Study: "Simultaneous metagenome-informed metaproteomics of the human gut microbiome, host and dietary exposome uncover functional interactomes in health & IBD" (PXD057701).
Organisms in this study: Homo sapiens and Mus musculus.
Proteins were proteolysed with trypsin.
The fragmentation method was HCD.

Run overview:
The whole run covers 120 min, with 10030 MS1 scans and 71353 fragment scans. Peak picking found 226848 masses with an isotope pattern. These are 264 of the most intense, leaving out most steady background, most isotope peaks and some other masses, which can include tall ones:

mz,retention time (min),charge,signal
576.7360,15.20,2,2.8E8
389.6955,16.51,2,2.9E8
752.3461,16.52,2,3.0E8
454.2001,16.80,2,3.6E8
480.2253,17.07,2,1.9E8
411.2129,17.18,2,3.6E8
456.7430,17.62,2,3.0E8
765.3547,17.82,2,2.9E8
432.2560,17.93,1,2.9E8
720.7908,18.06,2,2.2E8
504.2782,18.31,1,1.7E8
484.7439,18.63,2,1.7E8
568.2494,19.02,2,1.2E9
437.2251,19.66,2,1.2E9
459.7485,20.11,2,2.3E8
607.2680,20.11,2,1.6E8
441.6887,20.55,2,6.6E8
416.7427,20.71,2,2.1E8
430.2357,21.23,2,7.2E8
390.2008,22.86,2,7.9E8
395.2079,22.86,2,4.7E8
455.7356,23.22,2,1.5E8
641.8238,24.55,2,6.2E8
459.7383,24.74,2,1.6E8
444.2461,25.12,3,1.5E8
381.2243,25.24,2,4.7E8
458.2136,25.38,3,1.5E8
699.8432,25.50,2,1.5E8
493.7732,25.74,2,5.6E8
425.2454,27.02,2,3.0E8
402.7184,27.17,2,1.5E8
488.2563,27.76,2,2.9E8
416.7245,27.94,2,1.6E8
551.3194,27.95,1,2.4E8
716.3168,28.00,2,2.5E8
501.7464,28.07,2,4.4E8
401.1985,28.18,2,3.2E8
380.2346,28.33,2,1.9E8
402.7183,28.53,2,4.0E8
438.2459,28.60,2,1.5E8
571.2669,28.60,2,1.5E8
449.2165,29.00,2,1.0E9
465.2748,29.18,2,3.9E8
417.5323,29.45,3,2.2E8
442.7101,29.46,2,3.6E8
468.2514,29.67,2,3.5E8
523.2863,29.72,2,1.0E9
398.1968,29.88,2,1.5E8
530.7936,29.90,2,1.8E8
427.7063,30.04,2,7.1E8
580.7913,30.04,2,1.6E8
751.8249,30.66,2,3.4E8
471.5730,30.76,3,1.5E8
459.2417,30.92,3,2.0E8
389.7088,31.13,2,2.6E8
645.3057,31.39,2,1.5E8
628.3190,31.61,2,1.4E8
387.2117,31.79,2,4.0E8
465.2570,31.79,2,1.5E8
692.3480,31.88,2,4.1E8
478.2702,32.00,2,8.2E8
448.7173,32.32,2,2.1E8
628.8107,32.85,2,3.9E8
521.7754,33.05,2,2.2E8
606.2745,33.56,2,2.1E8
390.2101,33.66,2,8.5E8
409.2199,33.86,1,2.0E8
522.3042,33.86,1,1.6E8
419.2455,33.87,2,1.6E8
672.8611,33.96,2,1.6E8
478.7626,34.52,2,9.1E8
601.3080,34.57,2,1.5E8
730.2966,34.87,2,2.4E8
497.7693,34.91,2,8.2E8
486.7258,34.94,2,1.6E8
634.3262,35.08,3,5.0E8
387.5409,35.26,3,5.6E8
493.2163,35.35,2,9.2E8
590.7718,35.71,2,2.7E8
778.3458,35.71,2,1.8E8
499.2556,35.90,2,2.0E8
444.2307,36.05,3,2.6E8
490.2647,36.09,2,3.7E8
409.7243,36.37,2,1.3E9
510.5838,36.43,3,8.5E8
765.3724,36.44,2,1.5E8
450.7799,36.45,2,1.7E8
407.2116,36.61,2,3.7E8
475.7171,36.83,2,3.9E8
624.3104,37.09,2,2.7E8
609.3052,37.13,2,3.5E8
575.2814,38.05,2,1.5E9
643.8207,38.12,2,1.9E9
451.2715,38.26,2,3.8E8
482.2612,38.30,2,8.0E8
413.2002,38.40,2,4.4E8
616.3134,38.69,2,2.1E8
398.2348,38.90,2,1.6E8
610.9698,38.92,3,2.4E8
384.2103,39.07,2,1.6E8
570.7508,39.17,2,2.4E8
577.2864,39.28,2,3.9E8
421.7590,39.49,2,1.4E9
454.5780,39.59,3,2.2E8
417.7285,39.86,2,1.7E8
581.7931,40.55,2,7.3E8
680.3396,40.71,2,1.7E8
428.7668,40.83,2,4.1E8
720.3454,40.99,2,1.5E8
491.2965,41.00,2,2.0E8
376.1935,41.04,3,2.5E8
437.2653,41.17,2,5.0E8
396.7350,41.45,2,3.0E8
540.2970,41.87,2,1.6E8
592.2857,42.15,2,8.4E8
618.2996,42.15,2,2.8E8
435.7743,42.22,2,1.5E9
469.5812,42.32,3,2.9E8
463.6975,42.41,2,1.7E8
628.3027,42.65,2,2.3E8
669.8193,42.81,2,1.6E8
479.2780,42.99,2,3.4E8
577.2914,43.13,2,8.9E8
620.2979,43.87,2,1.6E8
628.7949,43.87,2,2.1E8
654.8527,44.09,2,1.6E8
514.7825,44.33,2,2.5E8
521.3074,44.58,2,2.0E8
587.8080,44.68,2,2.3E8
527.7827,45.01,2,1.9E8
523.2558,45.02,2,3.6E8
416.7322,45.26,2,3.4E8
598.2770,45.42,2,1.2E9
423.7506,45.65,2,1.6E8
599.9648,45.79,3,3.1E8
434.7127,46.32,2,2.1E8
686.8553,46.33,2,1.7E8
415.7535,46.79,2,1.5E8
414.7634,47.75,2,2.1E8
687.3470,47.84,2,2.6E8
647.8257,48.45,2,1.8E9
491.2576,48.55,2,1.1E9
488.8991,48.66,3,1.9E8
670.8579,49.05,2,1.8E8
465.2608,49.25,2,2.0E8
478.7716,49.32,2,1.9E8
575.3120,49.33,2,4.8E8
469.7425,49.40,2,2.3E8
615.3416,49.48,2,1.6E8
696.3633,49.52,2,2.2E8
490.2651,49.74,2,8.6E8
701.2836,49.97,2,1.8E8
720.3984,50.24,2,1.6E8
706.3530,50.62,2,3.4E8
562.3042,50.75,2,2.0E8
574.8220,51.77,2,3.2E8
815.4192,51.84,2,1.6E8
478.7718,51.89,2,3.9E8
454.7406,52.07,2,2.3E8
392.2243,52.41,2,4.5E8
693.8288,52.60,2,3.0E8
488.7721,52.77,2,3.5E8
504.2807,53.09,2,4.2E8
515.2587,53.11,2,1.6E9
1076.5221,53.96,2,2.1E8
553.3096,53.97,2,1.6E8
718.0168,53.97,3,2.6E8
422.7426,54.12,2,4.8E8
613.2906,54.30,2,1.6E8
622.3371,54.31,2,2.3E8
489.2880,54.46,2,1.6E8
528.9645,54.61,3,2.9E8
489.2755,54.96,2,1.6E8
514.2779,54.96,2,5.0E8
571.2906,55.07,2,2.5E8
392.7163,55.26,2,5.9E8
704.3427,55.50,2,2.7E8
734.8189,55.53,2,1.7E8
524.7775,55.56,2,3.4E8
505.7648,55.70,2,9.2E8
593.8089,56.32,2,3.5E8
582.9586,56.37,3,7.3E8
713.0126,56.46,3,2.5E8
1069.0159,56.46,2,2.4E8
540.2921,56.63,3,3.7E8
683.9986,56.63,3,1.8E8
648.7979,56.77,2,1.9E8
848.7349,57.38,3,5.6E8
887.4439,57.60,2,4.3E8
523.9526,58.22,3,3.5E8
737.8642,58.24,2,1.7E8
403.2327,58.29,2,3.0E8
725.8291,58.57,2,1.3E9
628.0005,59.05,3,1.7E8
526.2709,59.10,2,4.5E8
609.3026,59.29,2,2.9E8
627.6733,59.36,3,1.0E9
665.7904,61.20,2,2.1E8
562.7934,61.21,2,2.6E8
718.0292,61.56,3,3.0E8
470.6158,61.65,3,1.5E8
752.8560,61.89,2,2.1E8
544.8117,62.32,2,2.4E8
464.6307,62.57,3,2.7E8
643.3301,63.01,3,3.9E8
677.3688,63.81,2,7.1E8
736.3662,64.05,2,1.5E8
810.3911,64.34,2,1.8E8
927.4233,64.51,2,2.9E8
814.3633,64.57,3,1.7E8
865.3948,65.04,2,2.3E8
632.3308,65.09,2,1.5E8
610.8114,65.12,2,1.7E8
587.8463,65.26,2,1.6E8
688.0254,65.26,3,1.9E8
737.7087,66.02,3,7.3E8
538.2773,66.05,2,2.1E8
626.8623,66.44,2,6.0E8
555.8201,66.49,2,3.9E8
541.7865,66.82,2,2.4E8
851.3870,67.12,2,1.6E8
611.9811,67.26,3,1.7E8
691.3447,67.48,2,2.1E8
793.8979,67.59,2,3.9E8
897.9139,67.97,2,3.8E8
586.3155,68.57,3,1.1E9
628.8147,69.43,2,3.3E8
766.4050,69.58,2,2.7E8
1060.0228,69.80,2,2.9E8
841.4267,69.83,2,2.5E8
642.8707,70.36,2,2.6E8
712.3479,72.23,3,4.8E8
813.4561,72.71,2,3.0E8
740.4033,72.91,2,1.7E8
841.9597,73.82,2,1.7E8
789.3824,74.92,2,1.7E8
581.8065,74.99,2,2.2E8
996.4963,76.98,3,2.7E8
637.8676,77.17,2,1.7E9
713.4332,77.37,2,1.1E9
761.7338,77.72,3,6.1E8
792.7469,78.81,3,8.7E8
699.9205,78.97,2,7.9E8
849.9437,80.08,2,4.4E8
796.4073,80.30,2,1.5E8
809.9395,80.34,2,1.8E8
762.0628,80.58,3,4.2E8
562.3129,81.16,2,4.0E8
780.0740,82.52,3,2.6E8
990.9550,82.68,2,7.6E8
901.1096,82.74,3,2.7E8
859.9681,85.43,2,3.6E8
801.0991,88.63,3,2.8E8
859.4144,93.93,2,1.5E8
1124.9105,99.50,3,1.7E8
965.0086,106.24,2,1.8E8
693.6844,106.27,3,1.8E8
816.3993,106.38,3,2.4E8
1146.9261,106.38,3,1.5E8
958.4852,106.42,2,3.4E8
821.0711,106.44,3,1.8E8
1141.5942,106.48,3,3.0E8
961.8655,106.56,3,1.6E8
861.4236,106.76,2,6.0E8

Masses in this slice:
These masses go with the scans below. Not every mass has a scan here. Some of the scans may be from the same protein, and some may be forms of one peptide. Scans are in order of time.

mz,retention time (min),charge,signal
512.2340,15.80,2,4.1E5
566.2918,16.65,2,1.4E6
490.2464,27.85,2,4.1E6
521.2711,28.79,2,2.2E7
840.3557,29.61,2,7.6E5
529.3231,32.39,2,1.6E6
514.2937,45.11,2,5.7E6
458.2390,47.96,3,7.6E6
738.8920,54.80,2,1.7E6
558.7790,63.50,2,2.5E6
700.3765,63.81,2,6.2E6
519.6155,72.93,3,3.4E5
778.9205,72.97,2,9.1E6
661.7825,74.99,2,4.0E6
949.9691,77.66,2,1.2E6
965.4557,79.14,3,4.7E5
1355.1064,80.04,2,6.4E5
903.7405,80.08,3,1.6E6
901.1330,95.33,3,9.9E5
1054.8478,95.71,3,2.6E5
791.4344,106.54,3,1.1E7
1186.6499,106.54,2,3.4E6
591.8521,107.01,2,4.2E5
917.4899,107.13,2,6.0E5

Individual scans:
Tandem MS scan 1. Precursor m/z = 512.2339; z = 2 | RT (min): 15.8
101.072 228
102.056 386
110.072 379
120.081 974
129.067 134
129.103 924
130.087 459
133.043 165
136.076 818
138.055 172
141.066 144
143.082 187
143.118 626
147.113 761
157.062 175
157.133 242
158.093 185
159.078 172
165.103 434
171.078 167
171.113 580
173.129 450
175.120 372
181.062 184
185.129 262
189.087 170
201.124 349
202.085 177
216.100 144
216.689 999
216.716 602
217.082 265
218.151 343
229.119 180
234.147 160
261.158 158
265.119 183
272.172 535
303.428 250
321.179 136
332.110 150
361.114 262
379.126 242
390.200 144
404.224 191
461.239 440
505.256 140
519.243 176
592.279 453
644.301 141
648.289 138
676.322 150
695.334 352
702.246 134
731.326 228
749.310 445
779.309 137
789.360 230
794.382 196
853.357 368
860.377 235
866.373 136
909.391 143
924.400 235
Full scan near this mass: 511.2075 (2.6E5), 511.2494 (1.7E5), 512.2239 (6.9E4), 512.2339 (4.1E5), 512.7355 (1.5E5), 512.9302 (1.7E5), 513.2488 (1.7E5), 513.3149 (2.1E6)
Plausible peptides:
1) VANM[+15.9949]MAEGGK	secure
Fragment assignments: [(102.056, "E immonium"), (129.103, "y1-H2O"), (130.087, "y1-NH3"), (143.118, "a2"), (147.113, "y1"), (171.113, "b2"), (261.158, "y3"), (390.200, "y4"), (461.239, "y5"), (592.279, "y6"), (789.360, "y8-CH4SO"), (853.357, "y8"), (924.400, "y9")]

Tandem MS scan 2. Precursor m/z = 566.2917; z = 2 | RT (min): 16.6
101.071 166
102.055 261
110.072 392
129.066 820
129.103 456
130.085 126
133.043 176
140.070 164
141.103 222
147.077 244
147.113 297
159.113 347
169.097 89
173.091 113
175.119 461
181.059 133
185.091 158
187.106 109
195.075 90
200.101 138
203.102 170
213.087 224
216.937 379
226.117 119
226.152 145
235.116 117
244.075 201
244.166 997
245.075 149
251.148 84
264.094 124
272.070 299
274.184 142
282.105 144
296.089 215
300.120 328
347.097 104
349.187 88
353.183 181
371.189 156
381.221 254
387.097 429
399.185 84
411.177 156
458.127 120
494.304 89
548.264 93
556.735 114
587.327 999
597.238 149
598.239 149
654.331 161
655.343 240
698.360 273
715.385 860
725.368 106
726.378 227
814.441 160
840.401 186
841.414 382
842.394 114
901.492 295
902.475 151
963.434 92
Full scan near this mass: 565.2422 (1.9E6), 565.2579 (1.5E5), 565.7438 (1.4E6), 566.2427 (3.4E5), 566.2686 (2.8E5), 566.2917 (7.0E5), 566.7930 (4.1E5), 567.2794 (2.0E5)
Plausible peptides:
1) ETSVQGQQVR	secure
Fragment assignments: [(101.071, "Q immonium"), (102.055, "a1"), (175.119, "y1"), (203.102, "a2"), (213.087, "b2-H2O"), (274.184, "y2"), (300.120, "b3-H2O"), (399.185, "b4-H2O"), (587.327, "y5"), (698.360, "y6-NH3"), (715.385, "y6"), (814.441, "y7"), (840.401, "b8-H2O"), (901.492, "y8")]

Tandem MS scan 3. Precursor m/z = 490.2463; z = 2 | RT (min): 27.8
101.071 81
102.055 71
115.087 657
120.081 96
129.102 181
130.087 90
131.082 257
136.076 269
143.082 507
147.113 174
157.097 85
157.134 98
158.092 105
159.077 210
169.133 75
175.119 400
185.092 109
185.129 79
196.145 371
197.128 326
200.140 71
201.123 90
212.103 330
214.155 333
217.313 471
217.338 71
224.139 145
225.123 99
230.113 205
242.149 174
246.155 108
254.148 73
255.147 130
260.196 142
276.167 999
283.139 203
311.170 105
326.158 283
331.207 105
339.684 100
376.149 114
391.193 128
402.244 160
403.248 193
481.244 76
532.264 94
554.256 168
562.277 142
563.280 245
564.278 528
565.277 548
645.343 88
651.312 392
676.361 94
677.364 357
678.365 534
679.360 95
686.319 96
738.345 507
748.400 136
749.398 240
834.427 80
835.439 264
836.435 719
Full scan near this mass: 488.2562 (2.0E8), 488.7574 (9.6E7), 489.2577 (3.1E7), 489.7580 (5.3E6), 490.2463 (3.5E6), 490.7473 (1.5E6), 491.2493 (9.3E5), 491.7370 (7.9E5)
Plausible peptides:
1) QISSSGSGTR	uncertain
2) QLSTYPDR	outside chance
Different peptides fit this precursor.
Fragment assignments (first sequence): [(101.071, "a1"), (158.092, "y1-NH3"), (175.119, "y1"), (214.155, "a2"), (224.139, "b2-H2O"), (225.123, "b2-NH3"), (242.149, "b2"), (276.167, "y2"), (311.170, "b3-H2O"), (326.158, "y7²⁺"), (481.244, "p-H2O²⁺"), (564.278, "y6"), (651.312, "y7"), (686.319, "b8-H2O"), (738.345, "y8")]

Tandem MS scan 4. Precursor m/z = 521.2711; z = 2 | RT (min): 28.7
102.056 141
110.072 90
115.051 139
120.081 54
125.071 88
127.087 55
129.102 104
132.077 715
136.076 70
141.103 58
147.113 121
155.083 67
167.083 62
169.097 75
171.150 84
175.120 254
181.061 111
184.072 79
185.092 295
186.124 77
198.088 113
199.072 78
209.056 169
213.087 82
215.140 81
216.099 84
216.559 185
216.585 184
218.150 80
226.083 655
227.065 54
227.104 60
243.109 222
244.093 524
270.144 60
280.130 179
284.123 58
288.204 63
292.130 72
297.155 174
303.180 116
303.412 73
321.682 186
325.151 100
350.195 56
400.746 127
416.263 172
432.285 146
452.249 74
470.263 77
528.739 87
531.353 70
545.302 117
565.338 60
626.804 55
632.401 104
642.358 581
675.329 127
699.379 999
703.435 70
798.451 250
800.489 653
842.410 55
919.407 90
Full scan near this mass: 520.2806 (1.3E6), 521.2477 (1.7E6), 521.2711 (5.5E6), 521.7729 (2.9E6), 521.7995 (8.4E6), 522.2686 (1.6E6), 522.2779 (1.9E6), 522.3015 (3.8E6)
Plausible peptides:
1) ENVGPELQR	secure
Fragment assignments: [(102.056, "a1"), (127.087, "int. GP-CO"), (155.083, "int. GP"), (175.120, "y1"), (216.099, "a2"), (226.083, "b2-H2O"), (227.065, "b2-NH3"), (227.104, "int. PE"), (244.093, "b2"), (284.123, "int. GPE"), (303.180, "y2"), (321.682, "y5²⁺"), (325.151, "b3-H2O"), (350.195, "y6²⁺"), (416.263, "y3"), (545.302, "y4"), (642.358, "y5"), (699.379, "y6"), (798.451, "y7")]

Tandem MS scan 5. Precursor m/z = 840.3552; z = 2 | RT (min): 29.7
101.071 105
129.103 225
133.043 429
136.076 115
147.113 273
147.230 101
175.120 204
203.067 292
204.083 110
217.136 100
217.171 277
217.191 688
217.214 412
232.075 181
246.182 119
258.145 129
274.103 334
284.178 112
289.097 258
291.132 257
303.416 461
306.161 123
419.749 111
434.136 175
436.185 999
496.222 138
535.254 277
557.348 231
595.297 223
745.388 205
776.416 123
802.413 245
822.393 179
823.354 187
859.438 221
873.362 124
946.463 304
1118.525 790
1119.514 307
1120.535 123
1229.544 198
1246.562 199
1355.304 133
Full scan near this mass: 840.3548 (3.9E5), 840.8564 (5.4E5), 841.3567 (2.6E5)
Plausible peptides:
1) SDAC[+57.0215]QGDSGGPLVC[+57.0215]EK	secure
Fragment assignments: [(101.071, "Q immonium"), (129.103, "y1-H2O"), (133.043, "C(cam) immonium"), (147.113, "y1"), (203.067, "b2"), (232.075, "int. AC[+57.0215]"), (258.145, "y2-H2O"), (274.103, "b3"), (289.097, "int. C[+57.0215]Q"), (434.136, "b4"), (436.185, "y3"), (535.254, "y4"), (745.388, "y6"), (802.413, "y7"), (859.438, "y8"), (946.463, "y9"), (1118.525, "y11"), (1229.544, "y12-NH3"), (1246.562, "y12")]

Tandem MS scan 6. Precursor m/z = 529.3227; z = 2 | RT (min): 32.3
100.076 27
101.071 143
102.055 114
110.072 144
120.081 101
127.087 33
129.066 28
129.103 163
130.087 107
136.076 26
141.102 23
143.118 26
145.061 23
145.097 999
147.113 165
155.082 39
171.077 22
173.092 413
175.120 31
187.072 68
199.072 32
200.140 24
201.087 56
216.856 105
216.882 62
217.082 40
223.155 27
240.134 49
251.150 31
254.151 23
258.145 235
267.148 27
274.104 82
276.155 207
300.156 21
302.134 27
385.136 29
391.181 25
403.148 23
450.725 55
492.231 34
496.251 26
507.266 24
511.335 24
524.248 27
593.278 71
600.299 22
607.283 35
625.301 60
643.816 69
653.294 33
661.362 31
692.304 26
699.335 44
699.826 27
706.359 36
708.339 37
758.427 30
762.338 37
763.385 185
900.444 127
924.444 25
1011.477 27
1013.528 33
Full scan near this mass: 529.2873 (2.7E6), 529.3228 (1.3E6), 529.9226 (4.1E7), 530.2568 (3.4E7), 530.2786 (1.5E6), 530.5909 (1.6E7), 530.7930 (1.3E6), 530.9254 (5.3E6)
Plausible peptides: no reliable match

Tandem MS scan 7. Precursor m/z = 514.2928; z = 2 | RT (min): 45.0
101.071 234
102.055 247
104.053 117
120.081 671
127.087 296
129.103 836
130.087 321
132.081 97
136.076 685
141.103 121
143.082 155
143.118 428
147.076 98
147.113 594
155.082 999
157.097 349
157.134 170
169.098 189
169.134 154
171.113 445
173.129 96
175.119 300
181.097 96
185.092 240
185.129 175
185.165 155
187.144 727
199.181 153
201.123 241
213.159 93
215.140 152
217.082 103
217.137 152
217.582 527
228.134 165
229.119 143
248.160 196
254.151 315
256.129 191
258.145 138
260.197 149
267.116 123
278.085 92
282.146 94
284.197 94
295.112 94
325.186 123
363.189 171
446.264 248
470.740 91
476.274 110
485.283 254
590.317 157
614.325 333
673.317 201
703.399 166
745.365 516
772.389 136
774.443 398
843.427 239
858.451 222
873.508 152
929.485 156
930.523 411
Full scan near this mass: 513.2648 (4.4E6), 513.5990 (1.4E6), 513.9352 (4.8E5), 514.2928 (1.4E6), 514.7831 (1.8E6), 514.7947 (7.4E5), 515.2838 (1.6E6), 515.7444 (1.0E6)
Plausible peptides: unidentified

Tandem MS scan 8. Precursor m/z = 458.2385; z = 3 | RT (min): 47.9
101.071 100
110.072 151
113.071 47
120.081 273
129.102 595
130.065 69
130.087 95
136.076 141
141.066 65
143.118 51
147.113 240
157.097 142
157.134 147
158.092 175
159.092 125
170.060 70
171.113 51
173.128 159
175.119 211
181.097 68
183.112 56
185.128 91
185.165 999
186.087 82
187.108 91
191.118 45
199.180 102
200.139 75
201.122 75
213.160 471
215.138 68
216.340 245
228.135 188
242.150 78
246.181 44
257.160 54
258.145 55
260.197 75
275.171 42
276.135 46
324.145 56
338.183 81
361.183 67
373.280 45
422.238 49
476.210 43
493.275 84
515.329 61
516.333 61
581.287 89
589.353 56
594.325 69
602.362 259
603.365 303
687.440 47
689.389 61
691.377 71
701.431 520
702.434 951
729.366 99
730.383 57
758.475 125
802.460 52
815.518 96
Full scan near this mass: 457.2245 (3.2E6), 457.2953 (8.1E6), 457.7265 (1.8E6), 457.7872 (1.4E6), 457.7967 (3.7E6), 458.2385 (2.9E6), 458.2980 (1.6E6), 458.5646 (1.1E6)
Plausible peptides:
1) TVHWGTPTAFQK	secure
Fragment assignments: [(101.071, "Q immonium"), (110.072, "H immonium"), (120.081, "F immonium"), (129.102, "y1-H2O"), (130.087, "y1-NH3"), (147.113, "y1"), (159.092, "W immonium"), (173.128, "a2"), (183.112, "b2-H2O"), (201.122, "b2"), (257.160, "y2-H2O"), (258.145, "y2-NH3"), (275.171, "y2"), (338.183, "b3"), (422.238, "y3"), (493.275, "y4"), (581.287, "b5"), (594.325, "y5"), (691.377, "y6")]

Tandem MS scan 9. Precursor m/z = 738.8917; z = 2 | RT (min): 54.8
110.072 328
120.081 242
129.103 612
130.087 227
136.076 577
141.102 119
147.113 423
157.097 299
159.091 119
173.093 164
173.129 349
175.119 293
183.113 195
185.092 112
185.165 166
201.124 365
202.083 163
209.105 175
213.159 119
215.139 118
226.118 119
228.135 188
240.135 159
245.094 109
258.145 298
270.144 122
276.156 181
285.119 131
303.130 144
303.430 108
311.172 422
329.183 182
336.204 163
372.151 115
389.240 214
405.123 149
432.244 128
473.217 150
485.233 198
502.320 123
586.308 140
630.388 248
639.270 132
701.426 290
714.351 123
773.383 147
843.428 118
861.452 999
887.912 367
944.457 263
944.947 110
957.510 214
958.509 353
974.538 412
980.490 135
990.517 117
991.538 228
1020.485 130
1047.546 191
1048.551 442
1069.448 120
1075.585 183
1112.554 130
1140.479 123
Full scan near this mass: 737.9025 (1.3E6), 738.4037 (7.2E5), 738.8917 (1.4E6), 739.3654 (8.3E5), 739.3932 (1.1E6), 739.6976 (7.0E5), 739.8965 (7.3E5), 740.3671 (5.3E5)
Plausible peptides:
1) LSSNTIC[+57.0215]AGALIEK	secure
Fragment assignments: [(129.103, "y1-H2O"), (130.087, "y1-NH3"), (147.113, "y1"), (173.129, "a2"), (183.113, "b2-H2O"), (201.124, "b2"), (258.145, "y2-H2O"), (270.144, "b3-H2O"), (276.156, "y2"), (285.119, "int. SNT-H2O"), (303.130, "int. SNT"), (311.172, "int. NTI-H2O"), (329.183, "int. NTI"), (389.240, "y3"), (485.233, "b5-H2O"), (502.320, "y4"), (586.308, "y11-H2O²⁺"), (630.388, "y6"), (701.426, "y7"), (861.452, "y8"), (957.510, "y9-NH3"), (974.538, "y9"), (1075.585, "y10")]

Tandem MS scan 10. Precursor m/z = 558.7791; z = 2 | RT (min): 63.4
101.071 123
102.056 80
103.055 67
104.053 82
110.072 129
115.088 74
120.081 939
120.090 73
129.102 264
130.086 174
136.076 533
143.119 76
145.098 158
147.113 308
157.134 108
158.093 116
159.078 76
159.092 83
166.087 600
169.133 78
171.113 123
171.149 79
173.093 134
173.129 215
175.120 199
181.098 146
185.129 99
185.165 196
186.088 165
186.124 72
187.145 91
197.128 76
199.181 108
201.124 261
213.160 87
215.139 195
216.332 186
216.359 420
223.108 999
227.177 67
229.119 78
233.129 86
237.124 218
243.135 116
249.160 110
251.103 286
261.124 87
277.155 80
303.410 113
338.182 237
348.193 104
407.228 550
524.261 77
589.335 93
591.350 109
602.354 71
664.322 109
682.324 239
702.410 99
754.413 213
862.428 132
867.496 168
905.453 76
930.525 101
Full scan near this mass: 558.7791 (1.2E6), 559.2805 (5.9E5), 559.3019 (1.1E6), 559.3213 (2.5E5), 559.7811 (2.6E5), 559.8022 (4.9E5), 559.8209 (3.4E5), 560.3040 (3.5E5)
Compared with scan 8, the neutral mass is about 256.15 Da lighter. Recurring here: scan 8's b2 and b3. Shifted by that mass: that scan's y3 to 166.087 (y1 here), y4 to 237.124 (y2 here).
Plausible peptides:
1) TVHWGTPTAF	secure
Fragment assignments: [(110.072, "H immonium"), (120.081, "F immonium"), (159.092, "W immonium"), (166.087, "y1"), (173.129, "a2"), (201.124, "b2"), (237.124, "y2"), (338.182, "b3"), (524.261, "b4"), (664.322, "b6-H2O"), (682.324, "b6"), (862.428, "b8-H2O")]

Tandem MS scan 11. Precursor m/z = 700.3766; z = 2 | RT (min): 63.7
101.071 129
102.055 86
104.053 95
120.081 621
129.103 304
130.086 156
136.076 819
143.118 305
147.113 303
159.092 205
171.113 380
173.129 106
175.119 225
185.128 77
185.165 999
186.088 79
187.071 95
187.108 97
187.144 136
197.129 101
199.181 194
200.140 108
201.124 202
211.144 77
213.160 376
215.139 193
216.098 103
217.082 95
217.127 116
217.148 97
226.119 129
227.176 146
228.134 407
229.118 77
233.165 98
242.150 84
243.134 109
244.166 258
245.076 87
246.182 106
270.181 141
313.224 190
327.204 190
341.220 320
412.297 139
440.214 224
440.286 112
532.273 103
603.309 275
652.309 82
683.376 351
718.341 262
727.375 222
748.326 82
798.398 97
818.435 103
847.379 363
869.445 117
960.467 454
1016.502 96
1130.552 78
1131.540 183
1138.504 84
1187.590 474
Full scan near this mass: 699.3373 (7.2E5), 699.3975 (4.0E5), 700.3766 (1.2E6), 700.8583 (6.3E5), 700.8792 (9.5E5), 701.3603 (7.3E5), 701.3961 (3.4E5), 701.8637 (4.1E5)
Plausible peptides: none found

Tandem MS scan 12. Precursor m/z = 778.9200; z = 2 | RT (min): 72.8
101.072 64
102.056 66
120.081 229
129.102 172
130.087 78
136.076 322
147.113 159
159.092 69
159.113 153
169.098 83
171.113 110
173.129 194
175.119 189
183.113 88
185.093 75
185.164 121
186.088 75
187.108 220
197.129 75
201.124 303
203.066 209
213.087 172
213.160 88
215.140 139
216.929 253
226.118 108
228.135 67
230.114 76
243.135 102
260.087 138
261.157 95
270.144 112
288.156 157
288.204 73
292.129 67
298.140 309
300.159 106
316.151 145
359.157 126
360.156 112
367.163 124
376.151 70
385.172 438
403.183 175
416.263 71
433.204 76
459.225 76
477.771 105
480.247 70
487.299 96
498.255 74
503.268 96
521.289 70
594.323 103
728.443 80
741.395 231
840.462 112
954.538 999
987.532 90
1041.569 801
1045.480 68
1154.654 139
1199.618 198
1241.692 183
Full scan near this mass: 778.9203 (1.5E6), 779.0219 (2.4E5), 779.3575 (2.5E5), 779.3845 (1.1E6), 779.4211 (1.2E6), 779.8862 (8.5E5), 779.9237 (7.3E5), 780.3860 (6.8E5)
Plausible peptides:
1) DSISLSPEQLAQLR	secure
Fragment assignments: [(101.072, "Q immonium"), (102.056, "E immonium"), (173.129, "int. SI-CO"), (175.119, "y1"), (183.113, "int. SI-H2O"), (185.093, "int. SP"), (201.124, "int. SI"), (203.066, "b2"), (288.156, "a3"), (288.204, "y2"), (298.140, "b3-H2O"), (316.151, "b3"), (385.172, "b4-H2O"), (403.183, "b4"), (416.263, "y3"), (477.771, "y8²⁺"), (487.299, "y4"), (498.255, "b5-H2O"), (521.289, "y9²⁺"), (728.443, "y6"), (840.462, "y7-NH3"), (954.538, "y8"), (1041.569, "y9"), (1154.654, "y10"), (1241.692, "y11")]

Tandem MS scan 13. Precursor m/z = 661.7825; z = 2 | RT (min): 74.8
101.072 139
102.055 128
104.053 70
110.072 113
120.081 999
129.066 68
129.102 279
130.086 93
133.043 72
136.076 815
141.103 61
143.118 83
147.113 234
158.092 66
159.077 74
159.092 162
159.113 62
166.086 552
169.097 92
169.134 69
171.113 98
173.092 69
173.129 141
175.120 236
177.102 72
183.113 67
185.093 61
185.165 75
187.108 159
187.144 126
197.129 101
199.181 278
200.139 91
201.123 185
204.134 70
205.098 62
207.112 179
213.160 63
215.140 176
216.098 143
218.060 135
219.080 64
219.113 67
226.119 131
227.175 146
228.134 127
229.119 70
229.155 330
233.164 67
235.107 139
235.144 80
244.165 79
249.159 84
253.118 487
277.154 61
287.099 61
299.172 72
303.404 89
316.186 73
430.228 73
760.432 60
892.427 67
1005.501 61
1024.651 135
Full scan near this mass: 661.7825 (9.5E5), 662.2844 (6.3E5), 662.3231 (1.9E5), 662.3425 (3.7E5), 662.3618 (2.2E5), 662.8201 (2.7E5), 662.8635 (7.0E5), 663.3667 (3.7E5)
Plausible peptides: no reliable match

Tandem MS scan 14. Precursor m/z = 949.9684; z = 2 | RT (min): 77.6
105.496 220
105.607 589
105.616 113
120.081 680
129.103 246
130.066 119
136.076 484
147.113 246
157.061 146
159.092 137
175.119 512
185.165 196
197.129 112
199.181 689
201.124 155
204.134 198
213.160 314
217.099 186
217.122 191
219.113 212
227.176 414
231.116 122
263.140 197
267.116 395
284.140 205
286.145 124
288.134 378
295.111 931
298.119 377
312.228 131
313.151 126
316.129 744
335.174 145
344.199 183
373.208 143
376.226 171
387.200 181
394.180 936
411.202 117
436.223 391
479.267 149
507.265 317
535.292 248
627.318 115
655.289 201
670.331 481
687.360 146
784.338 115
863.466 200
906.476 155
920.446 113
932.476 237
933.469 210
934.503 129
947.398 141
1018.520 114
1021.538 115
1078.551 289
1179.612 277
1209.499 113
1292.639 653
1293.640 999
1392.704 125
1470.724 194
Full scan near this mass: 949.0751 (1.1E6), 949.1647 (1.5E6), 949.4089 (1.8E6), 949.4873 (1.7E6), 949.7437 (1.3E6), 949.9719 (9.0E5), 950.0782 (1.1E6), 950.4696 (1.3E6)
Plausible peptides:
1) EWISGFTGSAGTAVVTMGK	secure
Fragment assignments: [(120.081, "F immonium"), (129.103, "y1-H2O"), (147.113, "y1"), (159.092, "W immonium"), (204.134, "y2"), (288.134, "a2"), (298.119, "b2-H2O"), (316.129, "b2"), (335.174, "y3"), (387.200, "int. WIS"), (411.202, "b3-H2O"), (436.223, "y4"), (535.292, "y5"), (863.466, "y9"), (934.503, "y10"), (1021.538, "y11"), (1078.551, "y12"), (1179.612, "y13"), (1470.724, "y16")]

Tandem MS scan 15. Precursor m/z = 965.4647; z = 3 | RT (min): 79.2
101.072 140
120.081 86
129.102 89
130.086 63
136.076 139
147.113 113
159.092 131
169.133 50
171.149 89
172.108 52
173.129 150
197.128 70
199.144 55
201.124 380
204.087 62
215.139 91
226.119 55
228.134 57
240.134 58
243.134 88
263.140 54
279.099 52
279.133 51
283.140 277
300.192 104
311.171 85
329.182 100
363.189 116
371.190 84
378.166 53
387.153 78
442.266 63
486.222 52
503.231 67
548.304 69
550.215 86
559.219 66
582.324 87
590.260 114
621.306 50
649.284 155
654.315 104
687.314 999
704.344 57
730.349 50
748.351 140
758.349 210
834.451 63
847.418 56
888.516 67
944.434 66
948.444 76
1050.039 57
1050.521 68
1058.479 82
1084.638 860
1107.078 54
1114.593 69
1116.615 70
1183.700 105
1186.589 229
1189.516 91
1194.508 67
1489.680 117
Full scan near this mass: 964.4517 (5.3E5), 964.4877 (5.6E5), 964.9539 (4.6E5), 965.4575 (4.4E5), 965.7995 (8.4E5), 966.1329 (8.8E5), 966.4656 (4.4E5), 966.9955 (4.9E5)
Plausible peptides:
1) SLVPGQPQLNVC[+57.0215]NQAVMNWAPPGC[+57.0215]EK	probable
Fragment assignments: [(101.072, "Q immonium"), (129.102, "y1-H2O"), (130.086, "y1-NH3"), (147.113, "y1"), (159.092, "W immonium"), (173.129, "a2"), (201.124, "b2"), (283.140, "int. PGQ"), (300.192, "b3"), (582.324, "b6"), (590.260, "y5"), (687.314, "y6"), (758.349, "y7"), (944.434, "y8"), (1058.479, "y9"), (1116.615, "b11-NH3"), (1189.516, "y10")]

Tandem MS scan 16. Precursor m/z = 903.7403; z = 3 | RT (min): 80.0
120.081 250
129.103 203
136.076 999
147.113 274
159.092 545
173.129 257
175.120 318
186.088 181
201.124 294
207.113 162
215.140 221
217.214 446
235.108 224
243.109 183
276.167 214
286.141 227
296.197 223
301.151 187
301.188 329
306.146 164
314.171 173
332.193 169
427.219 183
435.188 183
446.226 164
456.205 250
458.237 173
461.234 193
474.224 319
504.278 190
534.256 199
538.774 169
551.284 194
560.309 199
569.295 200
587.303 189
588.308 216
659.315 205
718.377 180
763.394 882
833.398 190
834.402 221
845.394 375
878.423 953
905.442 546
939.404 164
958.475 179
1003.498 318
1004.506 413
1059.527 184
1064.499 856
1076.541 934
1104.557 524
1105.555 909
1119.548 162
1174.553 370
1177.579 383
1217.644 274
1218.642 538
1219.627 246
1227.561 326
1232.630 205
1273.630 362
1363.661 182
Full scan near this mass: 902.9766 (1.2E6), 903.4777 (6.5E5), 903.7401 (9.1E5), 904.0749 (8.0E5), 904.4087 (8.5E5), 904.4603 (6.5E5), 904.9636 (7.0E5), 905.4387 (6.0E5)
Plausible peptides:
1) LSSDEMYLVDSGGQYWDGTTDITR	probable
Fragment assignments: [(136.076, "Y immonium"), (159.092, "W immonium"), (173.129, "a2"), (175.120, "y1"), (201.124, "b2"), (243.109, "int. GGQ"), (276.167, "y2"), (504.278, "y4"), (763.394, "y7"), (878.423, "y8"), (939.404, "b8"), (1064.499, "y9"), (1227.561, "y10")]

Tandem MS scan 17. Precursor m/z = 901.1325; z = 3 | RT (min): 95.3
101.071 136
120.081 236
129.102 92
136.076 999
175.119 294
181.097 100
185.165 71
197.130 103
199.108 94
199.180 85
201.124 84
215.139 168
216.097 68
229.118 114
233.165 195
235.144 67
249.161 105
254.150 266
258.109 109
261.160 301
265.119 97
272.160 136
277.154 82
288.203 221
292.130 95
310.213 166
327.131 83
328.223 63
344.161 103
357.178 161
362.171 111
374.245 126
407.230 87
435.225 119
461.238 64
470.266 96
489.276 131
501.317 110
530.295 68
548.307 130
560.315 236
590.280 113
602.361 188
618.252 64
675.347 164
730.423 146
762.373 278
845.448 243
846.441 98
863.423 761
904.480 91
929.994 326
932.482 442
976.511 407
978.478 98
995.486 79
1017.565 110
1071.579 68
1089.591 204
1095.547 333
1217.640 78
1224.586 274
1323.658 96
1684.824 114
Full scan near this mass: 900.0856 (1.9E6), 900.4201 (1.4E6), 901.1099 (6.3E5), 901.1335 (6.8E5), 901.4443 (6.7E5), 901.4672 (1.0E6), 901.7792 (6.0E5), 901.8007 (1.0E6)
Plausible peptides:
1) GTLYIVEQIPTYVEYSDQTNVLR	secure
Fragment assignments: [(101.071, "Q immonium"), (136.076, "Y immonium"), (175.119, "y1"), (181.097, "int. PT-H2O"), (197.130, "int. TL-H2O"), (199.108, "int. PT"), (201.124, "int. VE-CO"), (215.139, "int. TL"), (216.097, "int. TN"), (229.118, "int. VE"), (249.161, "int. LY-CO"), (254.150, "b3-H2O"), (258.109, "int. EQ"), (265.119, "int. TY"), (272.160, "b3"), (277.154, "int. LY"), (288.203, "y2"), (344.161, "int. PTY-H2O"), (357.178, "int. VEQ"), (362.171, "int. PTY"), (407.230, "a4"), (435.225, "b4"), (461.238, "int. PTYV"), (470.266, "int. IVEQ"), (501.317, "y4"), (530.295, "b5-H2O"), (548.307, "b5"), (590.280, "int. PTYVE"), (602.361, "y5"), (730.423, "y6"), (845.448, "y7"), (904.480, "b8"), (932.482, "y8"), (1017.565, "b9"), (1095.547, "y9"), (1224.586, "y10"), (1323.658, "y11"), (1684.824, "y14")]
Probable second peptide in the scan: FLLYTNENPDNYQLITSDASNIR (3+), giving b2 261.160, b3 374.245, y4 489.276, y5 560.315, y6 675.347, y7 762.373, y8 863.423, y9 976.511, b8 995.486, y10 1089.591

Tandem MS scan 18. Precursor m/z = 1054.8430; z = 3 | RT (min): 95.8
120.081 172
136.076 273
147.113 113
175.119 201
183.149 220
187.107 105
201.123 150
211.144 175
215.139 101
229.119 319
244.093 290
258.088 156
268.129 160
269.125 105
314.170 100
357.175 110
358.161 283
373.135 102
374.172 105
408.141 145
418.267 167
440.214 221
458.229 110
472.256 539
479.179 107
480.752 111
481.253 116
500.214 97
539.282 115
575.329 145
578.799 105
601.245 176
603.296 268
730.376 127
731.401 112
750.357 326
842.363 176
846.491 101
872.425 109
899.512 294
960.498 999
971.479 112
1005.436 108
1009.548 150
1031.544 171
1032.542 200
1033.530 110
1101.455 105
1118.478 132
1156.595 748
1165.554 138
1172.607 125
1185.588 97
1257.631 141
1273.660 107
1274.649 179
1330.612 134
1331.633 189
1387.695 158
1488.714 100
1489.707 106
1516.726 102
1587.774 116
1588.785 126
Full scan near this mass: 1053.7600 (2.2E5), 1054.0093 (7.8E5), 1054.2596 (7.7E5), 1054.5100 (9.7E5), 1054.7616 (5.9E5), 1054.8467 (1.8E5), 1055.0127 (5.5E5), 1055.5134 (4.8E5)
Plausible peptides:
1) GDPGNSSGGIYLDDITLTETPC[+57.0215]PAGVWTIR	probable
Fragment assignments: [(136.076, "Y immonium"), (175.119, "y1"), (269.125, "int. PGN"), (500.214, "int. PGNSSG"), (575.329, "y4"), (578.799, "y10²⁺"), (842.363, "b10"), (899.512, "y8"), (1005.436, "b11"), (1156.595, "y10"), (1257.631, "y11"), (1274.649, "y23²⁺")]

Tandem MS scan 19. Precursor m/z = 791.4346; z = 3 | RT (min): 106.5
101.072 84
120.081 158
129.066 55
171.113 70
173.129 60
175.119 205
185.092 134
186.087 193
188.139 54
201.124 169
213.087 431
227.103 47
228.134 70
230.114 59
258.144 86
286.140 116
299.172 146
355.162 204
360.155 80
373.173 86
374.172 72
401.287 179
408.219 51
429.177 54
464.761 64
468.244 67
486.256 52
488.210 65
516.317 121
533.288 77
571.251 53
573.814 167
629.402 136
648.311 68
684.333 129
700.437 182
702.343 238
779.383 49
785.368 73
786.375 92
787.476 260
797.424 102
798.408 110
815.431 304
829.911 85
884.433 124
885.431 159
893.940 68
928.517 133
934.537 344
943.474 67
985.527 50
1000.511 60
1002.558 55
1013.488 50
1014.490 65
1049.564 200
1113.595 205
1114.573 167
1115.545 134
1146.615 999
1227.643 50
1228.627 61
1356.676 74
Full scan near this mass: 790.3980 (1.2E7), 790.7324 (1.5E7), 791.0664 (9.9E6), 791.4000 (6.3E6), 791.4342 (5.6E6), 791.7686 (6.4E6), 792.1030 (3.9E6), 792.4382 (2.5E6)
Plausible peptides:
1) IPEFNTIIGQLPDFSAIDLIR	secure
Fragment assignments: [(101.072, "Q immonium"), (120.081, "F immonium"), (171.113, "int. IG"), (175.119, "y1"), (185.092, "int. PD-CO"), (186.087, "int. GQ"), (213.087, "int. PD"), (227.103, "int. PE"), (299.172, "int. IGQ"), (360.155, "int. PDF"), (374.172, "int. PEF"), (401.287, "y3"), (516.317, "y4"), (573.814, "y10²⁺"), (629.402, "y5"), (684.333, "b6-H2O"), (700.437, "y6"), (702.343, "b6"), (787.476, "y7"), (797.424, "b7-H2O"), (798.408, "b7-NH3"), (815.431, "b7"), (928.517, "b8"), (934.537, "y8"), (985.527, "b9"), (1049.564, "y9"), (1113.595, "b10"), (1146.615, "y10")]

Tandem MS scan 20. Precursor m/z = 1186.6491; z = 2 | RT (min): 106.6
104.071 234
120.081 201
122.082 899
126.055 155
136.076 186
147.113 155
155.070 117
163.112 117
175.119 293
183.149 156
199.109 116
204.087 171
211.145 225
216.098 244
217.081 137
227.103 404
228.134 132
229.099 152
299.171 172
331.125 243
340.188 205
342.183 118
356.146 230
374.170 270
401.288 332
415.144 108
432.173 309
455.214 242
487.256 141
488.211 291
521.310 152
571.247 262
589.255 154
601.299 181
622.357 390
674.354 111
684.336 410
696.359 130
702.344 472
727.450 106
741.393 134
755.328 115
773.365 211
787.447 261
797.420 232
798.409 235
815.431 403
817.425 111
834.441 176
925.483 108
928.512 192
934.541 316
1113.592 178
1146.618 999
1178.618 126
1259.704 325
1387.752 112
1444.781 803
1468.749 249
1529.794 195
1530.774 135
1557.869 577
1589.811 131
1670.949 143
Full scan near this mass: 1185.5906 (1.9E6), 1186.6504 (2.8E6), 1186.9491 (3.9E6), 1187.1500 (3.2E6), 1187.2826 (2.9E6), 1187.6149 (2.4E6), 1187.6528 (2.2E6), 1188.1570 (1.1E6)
The same neutral mass as scan 19, in a different charge state and at about the same time. The peaks in common include that scan's b6, b7, b8, b10, y1, y3, y8 and y10.
Plausible peptides:
1) IPEFNTIIGQLPDFSAIDLIR	secure
Fragment assignments: [(120.081, "F immonium"), (175.119, "y1"), (183.149, "a2"), (199.109, "int. PE-CO"), (211.145, "b2"), (216.098, "int. NT"), (227.103, "int. PE"), (299.171, "int. IGQ"), (340.188, "b3"), (374.170, "int. PEF"), (401.288, "y3"), (487.256, "b4"), (488.211, "int. PEFN"), (601.299, "b5"), (674.354, "a6"), (684.336, "b6-H2O"), (702.344, "b6"), (797.420, "b7-H2O"), (798.409, "b7-NH3"), (815.431, "b7"), (928.512, "b8"), (934.541, "y8"), (1113.592, "b10"), (1146.618, "y10"), (1259.704, "y11"), (1387.752, "y12"), (1444.781, "y13"), (1557.869, "y14"), (1670.949, "y15")]

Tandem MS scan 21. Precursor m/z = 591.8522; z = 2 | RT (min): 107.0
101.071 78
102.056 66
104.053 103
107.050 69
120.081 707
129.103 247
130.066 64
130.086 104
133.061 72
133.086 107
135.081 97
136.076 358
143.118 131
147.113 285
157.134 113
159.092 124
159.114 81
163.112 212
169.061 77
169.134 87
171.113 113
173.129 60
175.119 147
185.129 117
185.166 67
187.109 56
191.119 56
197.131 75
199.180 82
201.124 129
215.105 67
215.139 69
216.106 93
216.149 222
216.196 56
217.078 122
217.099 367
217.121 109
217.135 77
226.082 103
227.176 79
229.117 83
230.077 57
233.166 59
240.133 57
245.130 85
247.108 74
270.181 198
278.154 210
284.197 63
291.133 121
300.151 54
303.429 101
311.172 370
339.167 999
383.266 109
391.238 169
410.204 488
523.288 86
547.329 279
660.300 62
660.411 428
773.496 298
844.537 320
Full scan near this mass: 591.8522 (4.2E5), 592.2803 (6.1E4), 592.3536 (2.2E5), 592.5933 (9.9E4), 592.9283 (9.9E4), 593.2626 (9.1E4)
Plausible peptides:
1) AD[-18.0106]GLAILGVLMK	probable
Fragment assignments: [(104.053, "M immonium"), (129.103, "y1-H2O"), (130.086, "y1-NH3"), (147.113, "y1"), (169.061, "b2"), (226.082, "b3"), (270.181, "int. LGV"), (278.154, "y2"), (284.197, "int. ILG"), (311.172, "a4"), (339.167, "b4"), (383.266, "int. ILGV"), (391.238, "y3"), (410.204, "b5"), (523.288, "b6"), (547.329, "y5"), (660.411, "y6"), (773.496, "y7"), (844.537, "y8")]

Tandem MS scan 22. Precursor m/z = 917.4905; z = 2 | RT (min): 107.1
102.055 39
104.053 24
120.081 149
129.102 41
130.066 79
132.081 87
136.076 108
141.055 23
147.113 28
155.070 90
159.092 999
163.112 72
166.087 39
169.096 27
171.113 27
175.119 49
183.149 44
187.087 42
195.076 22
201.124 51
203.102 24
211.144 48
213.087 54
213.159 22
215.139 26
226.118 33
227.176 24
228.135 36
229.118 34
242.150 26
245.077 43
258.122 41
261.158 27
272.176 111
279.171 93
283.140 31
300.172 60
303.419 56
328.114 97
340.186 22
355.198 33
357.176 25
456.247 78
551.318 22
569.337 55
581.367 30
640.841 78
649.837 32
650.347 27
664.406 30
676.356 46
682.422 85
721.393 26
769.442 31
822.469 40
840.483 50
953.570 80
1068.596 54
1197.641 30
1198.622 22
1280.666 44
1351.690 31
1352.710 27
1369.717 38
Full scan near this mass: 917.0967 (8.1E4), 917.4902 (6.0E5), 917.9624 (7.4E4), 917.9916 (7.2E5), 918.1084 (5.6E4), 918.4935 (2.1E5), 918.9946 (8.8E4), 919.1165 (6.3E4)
Plausible peptides:
1) TPTGVLLSALDETAWLF	secure
Fragment assignments: [(102.055, "E immonium"), (120.081, "F immonium"), (159.092, "W immonium"), (166.087, "y1"), (171.113, "a2"), (201.124, "int. LS"), (213.159, "int. VL"), (227.176, "int. LL"), (229.118, "int. LD"), (245.077, "int. DE"), (258.122, "int. AW"), (261.158, "y2-H2O"), (272.176, "int. WL-CO"), (279.171, "y2"), (300.172, "int. WL"), (355.198, "int. PTGV"), (357.176, "b4"), (456.247, "b5"), (551.318, "b6-H2O"), (569.337, "b6"), (581.367, "int. PTGVLL"), (664.406, "b7-H2O"), (682.422, "b7"), (769.442, "b8"), (822.469, "b9-H2O"), (840.483, "b9"), (953.570, "b10"), (1068.596, "b11"), (1197.641, "b12"), (1280.666, "b13-H2O"), (1369.717, "b14")]

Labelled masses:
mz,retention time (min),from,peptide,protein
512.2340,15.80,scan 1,VANM[+15.9949]MAEGGK,Plbd1
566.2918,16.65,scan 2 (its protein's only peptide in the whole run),ETSVQGQQVR,B3galt5 (rests on one peptide)
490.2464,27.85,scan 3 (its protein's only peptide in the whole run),QISSSGSGTR (uncertain),"Sgms1os1, if the peptide is right (rests on one peptide)"
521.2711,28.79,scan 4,ENVGPELQR,Xpnpep2
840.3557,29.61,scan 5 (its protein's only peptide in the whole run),SDAC[+57.0215]QGDSGGPLVC[+57.0215]EK,Hgfac (rests on one peptide)
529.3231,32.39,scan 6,unassigned,-
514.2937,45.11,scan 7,unassigned,-
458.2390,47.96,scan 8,TVHWGTPTAFQK,Xpnpep2
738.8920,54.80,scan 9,LSSNTIC[+57.0215]AGALIEK,Gzma
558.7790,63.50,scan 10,TVHWGTPTAF,Xpnpep2
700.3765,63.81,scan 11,unassigned,-
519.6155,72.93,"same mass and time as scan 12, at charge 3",DSISLSPEQLAQLR,Ca1
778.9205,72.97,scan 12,DSISLSPEQLAQLR,Ca1
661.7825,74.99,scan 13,unassigned,-
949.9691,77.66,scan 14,EWISGFTGSAGTAVVTMGK,Xpnpep2
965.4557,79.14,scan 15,SLVPGQPQLNVC[+57.0215]NQAVMNWAPPGC[+57.0215]EK,Galns
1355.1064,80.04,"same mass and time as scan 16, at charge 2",LSSDEMYLVDSGGQYWDGTTDITR,Xpnpep2
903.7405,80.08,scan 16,LSSDEMYLVDSGGQYWDGTTDITR,Xpnpep2
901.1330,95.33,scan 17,GTLYIVEQIPTYVEYSDQTNVLR,Plbd1
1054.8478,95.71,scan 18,GDPGNSSGGIYLDDITLTETPC[+57.0215]PAGVWTIR,Mep1a
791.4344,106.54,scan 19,IPEFNTIIGQLPDFSAIDLIR,Mep1a
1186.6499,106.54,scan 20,IPEFNTIIGQLPDFSAIDLIR,Mep1a
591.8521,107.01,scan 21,AD[-18.0106]GLAILGVLMK,Ca1
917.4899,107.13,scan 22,TPTGVLLSALDETAWLF,Xpnpep2

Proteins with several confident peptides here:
- Scans 1 and 17: 2 peptides of Phospholipase B-like 1 (Plbd1, Q8VCI0, Mus musculus). These scans cover residues 329-338 and 373-395 of its 550 residues.
- Scans 4, 8, 10, 14, 16 and 22: 6 peptides of Xaa-Pro aminopeptidase 2 (Xpnpep2, B1AVD1, Mus musculus). These scans cover residues 90-108, 233-249, 441-476 and 623-631 of its 674 residues.
- Scans 12 and 21: 2 peptides of Carbonic anhydrase 1 (Ca1, P13634, Mus musculus). These scans cover residues 139-150 and 215-228 of its 261 residues.
- Scans 18, 19 and 20: 2 peptides of Meprin A subunit alpha (Mep1a, P28825, Mus musculus). These scans cover residues 231-251 and 409-438 of its 747 residues.